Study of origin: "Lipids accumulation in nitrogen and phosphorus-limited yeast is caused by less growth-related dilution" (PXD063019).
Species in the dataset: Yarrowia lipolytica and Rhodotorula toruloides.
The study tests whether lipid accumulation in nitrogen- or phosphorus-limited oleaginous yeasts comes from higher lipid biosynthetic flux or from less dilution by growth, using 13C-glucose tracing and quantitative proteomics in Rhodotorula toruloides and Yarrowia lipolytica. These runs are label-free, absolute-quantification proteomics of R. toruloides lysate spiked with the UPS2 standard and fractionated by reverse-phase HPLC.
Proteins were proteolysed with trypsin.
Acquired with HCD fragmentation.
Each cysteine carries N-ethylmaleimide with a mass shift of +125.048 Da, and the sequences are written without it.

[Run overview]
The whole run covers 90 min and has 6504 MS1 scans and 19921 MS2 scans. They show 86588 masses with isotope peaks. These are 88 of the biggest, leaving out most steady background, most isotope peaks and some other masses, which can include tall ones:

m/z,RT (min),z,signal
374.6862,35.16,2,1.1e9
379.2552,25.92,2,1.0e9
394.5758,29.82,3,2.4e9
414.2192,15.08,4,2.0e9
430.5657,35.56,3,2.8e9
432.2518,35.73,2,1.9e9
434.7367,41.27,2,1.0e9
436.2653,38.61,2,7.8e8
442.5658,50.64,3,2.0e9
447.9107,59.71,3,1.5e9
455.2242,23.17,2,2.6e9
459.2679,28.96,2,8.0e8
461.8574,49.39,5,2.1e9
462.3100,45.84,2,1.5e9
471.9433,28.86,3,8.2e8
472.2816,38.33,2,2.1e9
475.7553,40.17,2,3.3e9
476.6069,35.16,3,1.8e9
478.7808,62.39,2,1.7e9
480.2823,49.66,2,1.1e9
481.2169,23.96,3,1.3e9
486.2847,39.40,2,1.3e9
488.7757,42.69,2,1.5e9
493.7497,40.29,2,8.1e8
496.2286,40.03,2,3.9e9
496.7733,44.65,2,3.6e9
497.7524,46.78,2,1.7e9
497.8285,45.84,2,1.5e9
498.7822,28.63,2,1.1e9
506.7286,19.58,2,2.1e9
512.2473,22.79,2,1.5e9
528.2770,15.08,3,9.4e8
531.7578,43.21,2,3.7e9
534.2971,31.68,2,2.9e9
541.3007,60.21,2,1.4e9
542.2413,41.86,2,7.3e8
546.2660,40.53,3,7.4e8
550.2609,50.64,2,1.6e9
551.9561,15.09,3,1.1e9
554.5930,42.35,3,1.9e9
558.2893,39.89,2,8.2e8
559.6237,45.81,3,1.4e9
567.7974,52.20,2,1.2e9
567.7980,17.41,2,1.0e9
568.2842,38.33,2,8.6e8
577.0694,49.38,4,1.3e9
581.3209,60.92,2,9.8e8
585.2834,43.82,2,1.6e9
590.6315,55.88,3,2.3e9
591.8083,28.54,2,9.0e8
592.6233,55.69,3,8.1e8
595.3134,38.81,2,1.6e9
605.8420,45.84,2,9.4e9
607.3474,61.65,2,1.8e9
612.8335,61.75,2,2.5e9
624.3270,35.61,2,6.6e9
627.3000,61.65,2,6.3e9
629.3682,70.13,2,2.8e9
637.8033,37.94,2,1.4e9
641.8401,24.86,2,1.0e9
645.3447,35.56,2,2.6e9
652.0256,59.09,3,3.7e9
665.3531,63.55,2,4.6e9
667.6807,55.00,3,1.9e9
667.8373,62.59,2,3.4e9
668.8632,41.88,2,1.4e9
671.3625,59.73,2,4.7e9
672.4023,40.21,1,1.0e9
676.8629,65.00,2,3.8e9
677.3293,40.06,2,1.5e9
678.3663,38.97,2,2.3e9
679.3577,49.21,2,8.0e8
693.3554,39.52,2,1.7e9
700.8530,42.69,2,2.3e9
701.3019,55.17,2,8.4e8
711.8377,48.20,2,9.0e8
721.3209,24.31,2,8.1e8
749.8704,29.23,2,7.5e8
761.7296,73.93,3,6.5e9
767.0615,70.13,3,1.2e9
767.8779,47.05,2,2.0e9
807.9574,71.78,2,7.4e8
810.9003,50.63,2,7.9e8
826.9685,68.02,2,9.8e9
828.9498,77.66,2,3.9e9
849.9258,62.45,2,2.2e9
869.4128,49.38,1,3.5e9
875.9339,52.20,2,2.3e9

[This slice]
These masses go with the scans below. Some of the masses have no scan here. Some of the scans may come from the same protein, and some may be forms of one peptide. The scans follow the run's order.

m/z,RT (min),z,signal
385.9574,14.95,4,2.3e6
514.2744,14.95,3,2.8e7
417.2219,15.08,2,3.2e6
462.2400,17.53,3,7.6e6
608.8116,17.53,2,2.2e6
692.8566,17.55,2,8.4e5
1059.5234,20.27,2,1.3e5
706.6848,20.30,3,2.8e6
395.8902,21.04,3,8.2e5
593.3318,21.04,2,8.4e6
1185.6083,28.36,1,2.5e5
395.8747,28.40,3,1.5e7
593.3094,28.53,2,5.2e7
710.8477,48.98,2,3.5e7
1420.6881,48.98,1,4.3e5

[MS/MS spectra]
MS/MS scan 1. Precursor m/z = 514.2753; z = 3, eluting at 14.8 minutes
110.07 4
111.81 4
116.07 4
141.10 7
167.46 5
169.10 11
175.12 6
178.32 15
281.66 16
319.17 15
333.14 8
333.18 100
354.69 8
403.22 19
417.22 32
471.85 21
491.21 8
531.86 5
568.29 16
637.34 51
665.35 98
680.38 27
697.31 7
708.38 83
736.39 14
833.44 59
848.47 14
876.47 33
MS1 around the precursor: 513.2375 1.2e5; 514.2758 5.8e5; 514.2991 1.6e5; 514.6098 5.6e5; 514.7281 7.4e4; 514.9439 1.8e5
Call: RAPPSAGAPAPGAGHAR
Certainty: probable
Source protein: BY PROTMAP: gi|647401328|emb|CDR47500.1| RHTO0S14e04324g1_1 [Rhodosporidium toruloides] (FGENESH: predicted gene_2.675, A0A0K3CAS6)
Explained peaks: y1 at 175.12 | y6 at 568.29 | y7 at 665.35 | y7^2 at 333.18 | y8 at 736.39 | y9 at 833.44 | y9^2 at 417.22 | b7 at 637.34 | b7^2 at 319.17 | b8 at 708.38 | b8^2 at 354.69 | b9^2 at 403.22 | b10 at 876.47 | b6-18^2 at 281.66 | a8 at 680.38 | a10 at 848.47 | int(AP-28) at 141.10 | int(AP) at 169.10 | imm(H) at 110.07

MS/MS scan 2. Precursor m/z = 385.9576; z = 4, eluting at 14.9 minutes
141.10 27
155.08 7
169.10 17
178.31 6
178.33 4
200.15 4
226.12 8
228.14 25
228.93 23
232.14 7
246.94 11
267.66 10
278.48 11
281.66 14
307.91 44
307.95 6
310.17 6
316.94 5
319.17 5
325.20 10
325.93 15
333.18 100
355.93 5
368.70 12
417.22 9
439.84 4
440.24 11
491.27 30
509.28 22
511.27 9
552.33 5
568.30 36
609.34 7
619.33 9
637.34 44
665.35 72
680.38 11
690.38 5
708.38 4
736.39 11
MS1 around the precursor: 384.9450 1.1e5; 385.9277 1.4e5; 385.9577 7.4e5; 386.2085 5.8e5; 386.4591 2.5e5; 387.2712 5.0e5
Same neutral mass as scan 1, at another charge and at about the same time. Recurring here: scan 1's b7, b7^2, b8, y6, y7, y7^2, y8 and y9^2.
Call: RAPPSAGAPAPGAGHAR
Certainty: confident
Source protein: BY PROTMAP: gi|647401328|emb|CDR47500.1| RHTO0S14e04324g1_1 [Rhodosporidium toruloides] (FGENESH: predicted gene_2.675, A0A0K3CAS6)
Explained peaks: y4 at 440.24 | y5 at 511.27 | y6 at 568.30 | y7 at 665.35 | y7^2 at 333.18 | y8 at 736.39 | y8^2 at 368.70 | y9^2 at 417.22 | y9^3 at 278.48 | b2 at 228.14 | b3 at 325.20 | b5 at 509.28 | b7 at 637.34 | b7^2 at 319.17 | b8 at 708.38 | b5-18 at 491.27 | b6-18^2 at 281.66 | b7-18 at 619.33 | b7-18^2 at 310.17 | b8-18 at 690.38 | a2 at 200.15 | a7 at 609.34 | a8 at 680.38 | int(AP-28) at 141.10 | int(PG) at 155.08 | int(AP) at 169.10 | int(GAP) at 226.12

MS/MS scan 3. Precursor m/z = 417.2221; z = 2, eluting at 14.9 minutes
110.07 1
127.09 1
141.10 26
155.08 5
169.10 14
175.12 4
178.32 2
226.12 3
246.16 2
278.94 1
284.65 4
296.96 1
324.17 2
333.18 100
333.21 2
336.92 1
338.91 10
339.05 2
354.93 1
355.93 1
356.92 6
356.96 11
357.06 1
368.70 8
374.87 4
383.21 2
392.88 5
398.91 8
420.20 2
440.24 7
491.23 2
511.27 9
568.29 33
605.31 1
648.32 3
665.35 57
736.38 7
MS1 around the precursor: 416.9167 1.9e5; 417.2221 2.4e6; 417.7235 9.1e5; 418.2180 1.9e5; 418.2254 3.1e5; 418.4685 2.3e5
Relative to scan 2, the neutral mass is about 707.37 Da lighter. Recurring here: scan 2's y4, y5, y6, y7, y7^2, y8 and y8^2.
Call: PAPGAGHAR
Certainty: confident
Source protein: BY PROTMAP: gi|647401328|emb|CDR47500.1| RHTO0S14e04324g1_1 [Rhodosporidium toruloides] (FGENESH: predicted gene_2.675, A0A0K3CAS6)
Explained peaks: y1 at 175.12 | y2 at 246.16 | y3 at 383.21 | y4 at 440.24 | y5 at 511.27 | y6 at 568.29 | y6^2 at 284.65 | y7 at 665.35 | y7^2 at 333.18 | y8 at 736.38 | y8^2 at 368.70 | b2 at 169.10 | y7-17 at 648.32 | a2 at 141.10 | int(PG-28) at 127.09 | int(PG) at 155.08 | int(APG) at 226.12 | int(PGAGH) at 420.20 | int(PGAGHA) at 491.23 | imm(H) at 110.07

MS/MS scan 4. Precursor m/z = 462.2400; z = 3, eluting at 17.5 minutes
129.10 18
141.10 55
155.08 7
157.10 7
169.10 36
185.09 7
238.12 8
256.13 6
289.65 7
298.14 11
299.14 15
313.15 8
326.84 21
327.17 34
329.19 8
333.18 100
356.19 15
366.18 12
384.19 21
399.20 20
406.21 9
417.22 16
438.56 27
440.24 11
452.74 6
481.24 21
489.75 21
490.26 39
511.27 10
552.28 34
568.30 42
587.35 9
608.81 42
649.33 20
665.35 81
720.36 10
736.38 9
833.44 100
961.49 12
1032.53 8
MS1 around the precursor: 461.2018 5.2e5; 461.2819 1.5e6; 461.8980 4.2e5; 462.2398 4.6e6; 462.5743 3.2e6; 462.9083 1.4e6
Relative to scan 2, the neutral mass is about 156.10 Da lighter. Shared peaks include that scan's y4, y5, y6, y7, y7^2, y8 and y9^2. Shifted by that mass: that scan's b3 to 169.10 (b2 here), b7 to 481.24 (b6 here), b8 to 552.28 (b7 here).
Call: APPSAGAPAPGAGHAR
Certainty: confident
Source protein: BY PROTMAP: gi|647401328|emb|CDR47500.1| RHTO0S14e04324g1_1 [Rhodosporidium toruloides] (FGENESH: predicted gene_2.675, A0A0K3CAS6)
Explained peaks: y4 at 440.24 | y5 at 511.27 | y6 at 568.30 | y7 at 665.35 | y7^2 at 333.18 | y8 at 736.38 | y9 at 833.44 | y9^2 at 417.22 | y10^2 at 452.74 | y11 at 961.49 | y12 at 1032.53 | y14^2 at 608.81 | y15^3 at 438.56 | b2 at 169.10 | b6 at 481.24 | b7 at 552.28 | b8 at 649.33 | b9 at 720.36 | b5-18 at 406.21 | a2 at 141.10 | int(PG) at 155.08 | int(PS-28) at 157.10 | int(PS) at 185.09 | int(PSA-18) at 238.12 | int(PSA) at 256.13 | int(PSAG) at 313.15 | int(PSAGA) at 384.19

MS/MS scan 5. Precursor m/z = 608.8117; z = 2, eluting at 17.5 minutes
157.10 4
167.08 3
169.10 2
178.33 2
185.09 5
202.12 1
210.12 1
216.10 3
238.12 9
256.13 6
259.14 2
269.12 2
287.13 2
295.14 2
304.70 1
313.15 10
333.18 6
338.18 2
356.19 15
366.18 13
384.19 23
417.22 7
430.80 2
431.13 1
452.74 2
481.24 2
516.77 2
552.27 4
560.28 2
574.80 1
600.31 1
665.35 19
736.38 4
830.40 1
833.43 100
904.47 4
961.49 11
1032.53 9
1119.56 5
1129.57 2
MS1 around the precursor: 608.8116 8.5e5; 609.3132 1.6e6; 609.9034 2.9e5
Relative to scan 4, the neutral mass is about 168.09 Da lighter. The two peak together, so the shorter may have broken off the longer in the ion source. Shared peaks include scan 4's y7, y7^2, y8, y9, y9^2, y10^2, y11 and y12. Moved by the same mass: that scan's b6 to 313.15 (b4 here), b7 to 384.19 (b5 here), b8 to 481.24 (b6 here), b9 to 552.27 (b7 here).
Call: PSAGAPAPGAGHAR
Certainty: confident
Source protein: BY PROTMAP: gi|647401328|emb|CDR47500.1| RHTO0S14e04324g1_1 [Rhodosporidium toruloides] (FGENESH: predicted gene_2.675, A0A0K3CAS6)
Explained peaks: y7 at 665.35 | y7^2 at 333.18 | y8 at 736.38 | y9 at 833.43 | y9^2 at 417.22 | y10 at 904.47 | y10^2 at 452.74 | y11 at 961.49 | y12 at 1032.53 | y12^2 at 516.77 | y13 at 1119.56 | y13^2 at 560.28 | b2 at 185.09 | b3 at 256.13 | b4 at 313.15 | b5 at 384.19 | b6 at 481.24 | b7 at 552.27 | b2-18 at 167.08 | b3-18 at 238.12 | b4-18 at 295.14 | b5-18 at 366.18 | a2 at 157.10 | a5 at 356.19 | int(AP) at 169.10 | int(SAG) at 216.10 | int(SAGA) at 287.13

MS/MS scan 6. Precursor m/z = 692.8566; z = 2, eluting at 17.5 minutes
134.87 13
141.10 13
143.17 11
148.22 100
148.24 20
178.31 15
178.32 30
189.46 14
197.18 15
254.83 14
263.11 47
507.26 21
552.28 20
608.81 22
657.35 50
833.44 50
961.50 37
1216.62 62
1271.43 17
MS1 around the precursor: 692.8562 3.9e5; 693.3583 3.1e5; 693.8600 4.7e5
The same neutral mass as scan 4, in a different charge state and at about the same time. Shared peaks include that scan's b7, y9, y11 and y14^2.
Call: APPSAGAPAPGAGHAR
Certainty: probable
Source protein: BY PROTMAP: gi|647401328|emb|CDR47500.1| RHTO0S14e04324g1_1 [Rhodosporidium toruloides] (FGENESH: predicted gene_2.675, A0A0K3CAS6)
Explained peaks: y9 at 833.44 | y11 at 961.50 | y14 at 1216.62 | y14^2 at 608.81 | y15^2 at 657.35 | b7 at 552.28 | a2 at 141.10

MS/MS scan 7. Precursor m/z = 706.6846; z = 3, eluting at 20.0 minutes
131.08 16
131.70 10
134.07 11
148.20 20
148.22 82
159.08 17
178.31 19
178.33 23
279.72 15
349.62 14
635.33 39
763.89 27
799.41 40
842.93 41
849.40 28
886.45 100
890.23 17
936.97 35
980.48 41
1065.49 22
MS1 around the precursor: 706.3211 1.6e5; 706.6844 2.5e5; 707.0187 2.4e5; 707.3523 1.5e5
Call: SASTSSATRPPPSSAGPTTTTR
Certainty: probable
Source protein: BY PROTMAP: gi|647401328|emb|CDR47500.1| RHTO0S14e04324g1_1 [Rhodosporidium toruloides] (FGENESH: predicted gene_2.675, A0A0K3CAS6)
Explained peaks: y13^2 at 635.33 | y15^2 at 763.89 | y16^2 at 799.41 | y17^2 at 842.93 | y18^2 at 886.45 | y19^2 at 936.97 | y20^2 at 980.48 | b2 at 159.08 | b9 at 849.40 | a2 at 131.08

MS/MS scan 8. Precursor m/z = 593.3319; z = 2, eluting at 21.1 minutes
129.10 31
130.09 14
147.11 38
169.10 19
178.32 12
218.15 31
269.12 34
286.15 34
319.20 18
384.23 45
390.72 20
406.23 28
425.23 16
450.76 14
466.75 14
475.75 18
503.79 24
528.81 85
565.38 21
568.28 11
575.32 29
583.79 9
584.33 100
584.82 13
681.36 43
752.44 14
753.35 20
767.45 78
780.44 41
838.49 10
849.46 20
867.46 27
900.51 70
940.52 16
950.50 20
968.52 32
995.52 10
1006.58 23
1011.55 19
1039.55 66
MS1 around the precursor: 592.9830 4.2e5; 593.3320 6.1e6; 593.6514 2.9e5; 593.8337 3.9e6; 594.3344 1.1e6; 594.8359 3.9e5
Call: ERPAGGIVSTAK
Certainty: confident
Source protein: BY PROTMAP: gi|647401328|emb|CDR47500.1| RHTO0S14e04324g1_1 [Rhodosporidium toruloides] (FGENESH: predicted gene_2.675, A0A0K3CAS6)
Explained peaks: y1 at 147.11 | y2 at 218.15 | y3 at 319.20 | y4 at 406.23 | y10 at 900.51 | y10^2 at 450.76 | y11^2 at 528.81 | b2 at 286.15 | b6 at 568.28 | b7 at 681.36 | b8 at 780.44 | b8^2 at 390.72 | b9 at 867.46 | b10 at 968.52 | b11 at 1039.55 | y1-18 at 129.10 | y1-17 at 130.09 | b2-17 at 269.12 | b9-18 at 849.46 | b9-18^2 at 425.23 | b10-18 at 950.50 | b10-18^2 at 475.75 | a8 at 752.44 | a10 at 940.52 | a11 at 1011.55 | precursor-18^2 at 584.33 | precursor-17^2 at 584.82 | int(PA) at 169.10

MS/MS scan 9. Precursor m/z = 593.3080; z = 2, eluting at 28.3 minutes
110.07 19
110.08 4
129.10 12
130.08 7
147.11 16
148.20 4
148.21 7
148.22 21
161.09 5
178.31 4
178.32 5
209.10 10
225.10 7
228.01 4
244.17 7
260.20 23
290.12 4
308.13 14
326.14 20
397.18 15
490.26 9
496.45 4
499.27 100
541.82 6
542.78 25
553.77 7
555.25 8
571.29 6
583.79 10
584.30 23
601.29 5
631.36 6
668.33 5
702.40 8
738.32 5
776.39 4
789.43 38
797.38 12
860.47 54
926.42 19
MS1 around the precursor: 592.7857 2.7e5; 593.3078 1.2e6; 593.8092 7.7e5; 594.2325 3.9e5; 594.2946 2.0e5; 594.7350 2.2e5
Call: TSHASAIEELK
Certainty: confident
Source protein: BY PROTMAP: gi|647401328|emb|CDR47500.1| RHTO0S14e04324g1_1 [Rhodosporidium toruloides] (FGENESH: predicted gene_2.675, A0A0K3CAS6)
Explained peaks: y1 at 147.11 | y2 at 260.20 | y5 at 631.36 | y6 at 702.40 | y7 at 789.43 | y8 at 860.47 | y9^2 at 499.27 | y10^2 at 542.78 | b3 at 326.14 | b4 at 397.18 | b6 at 555.25 | b7 at 668.33 | b8 at 797.38 | b9 at 926.42 | y1-18 at 129.10 | y1-17 at 130.08 | y9-18^2 at 490.26 | b3-18 at 308.13 | a2 at 161.09 | precursor-18^2 at 584.30 | int(HA) at 209.10 | int(SH) at 225.10 | imm(H) at 110.07

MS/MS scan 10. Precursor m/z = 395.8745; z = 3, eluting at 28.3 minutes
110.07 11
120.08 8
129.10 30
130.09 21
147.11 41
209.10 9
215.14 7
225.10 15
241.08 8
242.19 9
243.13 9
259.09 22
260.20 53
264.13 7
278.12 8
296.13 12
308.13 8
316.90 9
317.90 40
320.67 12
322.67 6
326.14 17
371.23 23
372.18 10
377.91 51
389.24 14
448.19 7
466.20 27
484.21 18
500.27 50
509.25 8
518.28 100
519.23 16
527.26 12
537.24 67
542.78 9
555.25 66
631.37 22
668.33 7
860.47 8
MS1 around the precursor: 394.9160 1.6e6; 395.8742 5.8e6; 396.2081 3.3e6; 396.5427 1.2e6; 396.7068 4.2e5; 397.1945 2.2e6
The same neutral mass as scan 9, in a different charge state and at about the same time. The peaks in common include scan 9's b3, b6, b7, y1, y2, y5, y8 and y10^2.
Call: TSHASAIEELK
Certainty: confident
Source protein: BY PROTMAP: gi|647401328|emb|CDR47500.1| RHTO0S14e04324g1_1 [Rhodosporidium toruloides] (FGENESH: predicted gene_2.675, A0A0K3CAS6)
Explained peaks: y1 at 147.11 | y2 at 260.20 | y3 at 389.24 | y4 at 518.28 | y5 at 631.37 | y8 at 860.47 | y10^2 at 542.78 | b3 at 326.14 | b5 at 484.21 | b6 at 555.25 | b7 at 668.33 | y1-18 at 129.10 | y1-17 at 130.09 | y2-18 at 242.19 | y3-18 at 371.23 | y4-18 at 500.27 | b3-18 at 308.13 | b5-18 at 466.20 | b6-18 at 537.24 | a6 at 527.26 | int(HA) at 209.10 | int(IE-28) at 215.14 | int(SH) at 225.10 | int(EE-18) at 241.08 | int(IE) at 243.13 | int(EE) at 259.09 | int(SHA-18) at 278.12 | int(SHA) at 296.13 | int(IEE) at 372.18 | imm(H) at 110.07

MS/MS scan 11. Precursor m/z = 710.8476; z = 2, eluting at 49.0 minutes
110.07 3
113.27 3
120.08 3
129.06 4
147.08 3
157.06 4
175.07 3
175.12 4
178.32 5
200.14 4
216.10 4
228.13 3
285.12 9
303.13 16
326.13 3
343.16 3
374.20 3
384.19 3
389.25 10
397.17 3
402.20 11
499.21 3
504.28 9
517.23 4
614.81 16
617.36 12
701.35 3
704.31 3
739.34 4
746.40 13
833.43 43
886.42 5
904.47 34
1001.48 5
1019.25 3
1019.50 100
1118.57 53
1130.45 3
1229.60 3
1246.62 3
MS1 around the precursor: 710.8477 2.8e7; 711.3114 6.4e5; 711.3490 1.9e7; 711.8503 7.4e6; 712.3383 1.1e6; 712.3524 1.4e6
Call: SSQVDASELDTLR
Certainty: confident
Source protein: BY PROTMAP: gi|647401328|emb|CDR47500.1| RHTO0S14e04324g1_1 [Rhodosporidium toruloides] (FGENESH: predicted gene_2.675, A0A0K3CAS6)
Explained peaks: y1 at 175.12 | y3 at 389.25 | y4 at 504.28 | y5 at 617.36 | y6 at 746.40 | y7 at 833.43 | y8 at 904.47 | y9 at 1019.50 | y10 at 1118.57 | y11 at 1246.62 | b2 at 175.07 | b3 at 303.13 | b4 at 402.20 | b5 at 517.23 | y9-18 at 1001.48 | y11-17 at 1229.60 | y11-18^2 at 614.81 | b2-18 at 157.06 | b3-18 at 285.12 | b4-18 at 384.19 | a2 at 147.08 | a4 at 374.20 | int(QV-28) at 200.14 | int(SQ) at 216.10 | int(QV) at 228.13 | int(QVD) at 343.16

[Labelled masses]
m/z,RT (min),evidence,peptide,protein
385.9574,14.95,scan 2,RAPPSAGAPAPGAGHAR,BY PROTMAP: gi|647401328|emb|CDR47500.1| RHTO0S14e04324g1_1 [Rhodosporidium toruloides] (A0A0K3CAS6)
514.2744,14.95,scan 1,RAPPSAGAPAPGAGHAR,BY PROTMAP: gi|647401328|emb|CDR47500.1| RHTO0S14e04324g1_1 [Rhodosporidium toruloides] (A0A0K3CAS6)
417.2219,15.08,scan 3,PAPGAGHAR,BY PROTMAP: gi|647401328|emb|CDR47500.1| RHTO0S14e04324g1_1 [Rhodosporidium toruloides] (A0A0K3CAS6)
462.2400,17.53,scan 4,APPSAGAPAPGAGHAR,BY PROTMAP: gi|647401328|emb|CDR47500.1| RHTO0S14e04324g1_1 [Rhodosporidium toruloides] (A0A0K3CAS6)
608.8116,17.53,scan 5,PSAGAPAPGAGHAR,BY PROTMAP: gi|647401328|emb|CDR47500.1| RHTO0S14e04324g1_1 [Rhodosporidium toruloides] (A0A0K3CAS6)
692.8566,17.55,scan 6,APPSAGAPAPGAGHAR,BY PROTMAP: gi|647401328|emb|CDR47500.1| RHTO0S14e04324g1_1 [Rhodosporidium toruloides] (A0A0K3CAS6)
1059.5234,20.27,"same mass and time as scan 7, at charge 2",SASTSSATRPPPSSAGPTTTTR,BY PROTMAP: gi|647401328|emb|CDR47500.1| RHTO0S14e04324g1_1 [Rhodosporidium toruloides] (A0A0K3CAS6)
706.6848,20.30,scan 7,SASTSSATRPPPSSAGPTTTTR,BY PROTMAP: gi|647401328|emb|CDR47500.1| RHTO0S14e04324g1_1 [Rhodosporidium toruloides] (A0A0K3CAS6)
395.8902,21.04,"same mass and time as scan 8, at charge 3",ERPAGGIVSTAK,BY PROTMAP: gi|647401328|emb|CDR47500.1| RHTO0S14e04324g1_1 [Rhodosporidium toruloides] (A0A0K3CAS6)
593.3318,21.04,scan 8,ERPAGGIVSTAK,BY PROTMAP: gi|647401328|emb|CDR47500.1| RHTO0S14e04324g1_1 [Rhodosporidium toruloides] (A0A0K3CAS6)
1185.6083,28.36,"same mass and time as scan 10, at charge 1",TSHASAIEELK,BY PROTMAP: gi|647401328|emb|CDR47500.1| RHTO0S14e04324g1_1 [Rhodosporidium toruloides] (A0A0K3CAS6)
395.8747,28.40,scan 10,TSHASAIEELK,BY PROTMAP: gi|647401328|emb|CDR47500.1| RHTO0S14e04324g1_1 [Rhodosporidium toruloides] (A0A0K3CAS6)
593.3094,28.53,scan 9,TSHASAIEELK,BY PROTMAP: gi|647401328|emb|CDR47500.1| RHTO0S14e04324g1_1 [Rhodosporidium toruloides] (A0A0K3CAS6)
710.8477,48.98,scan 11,SSQVDASELDTLR,BY PROTMAP: gi|647401328|emb|CDR47500.1| RHTO0S14e04324g1_1 [Rhodosporidium toruloides] (A0A0K3CAS6)
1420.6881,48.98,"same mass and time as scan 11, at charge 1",SSQVDASELDTLR,BY PROTMAP: gi|647401328|emb|CDR47500.1| RHTO0S14e04324g1_1 [Rhodosporidium toruloides] (A0A0K3CAS6)

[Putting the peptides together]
- Scans 1, 2, 3, 4, 5, 6, 7, 8, 9, 10 and 11: 8 peptides of BY PROTMAP: gi|647401328|emb|CDR47500.1| RHTO0S14e04324g1_1 [Rhodosporidium toruloides] (FGENESH: predicted gene_2.675, A0A0K3CAS6). These scans cover residues 198-214, 221-242, 254-265, 427-437 and 473-485 of its 995 residues.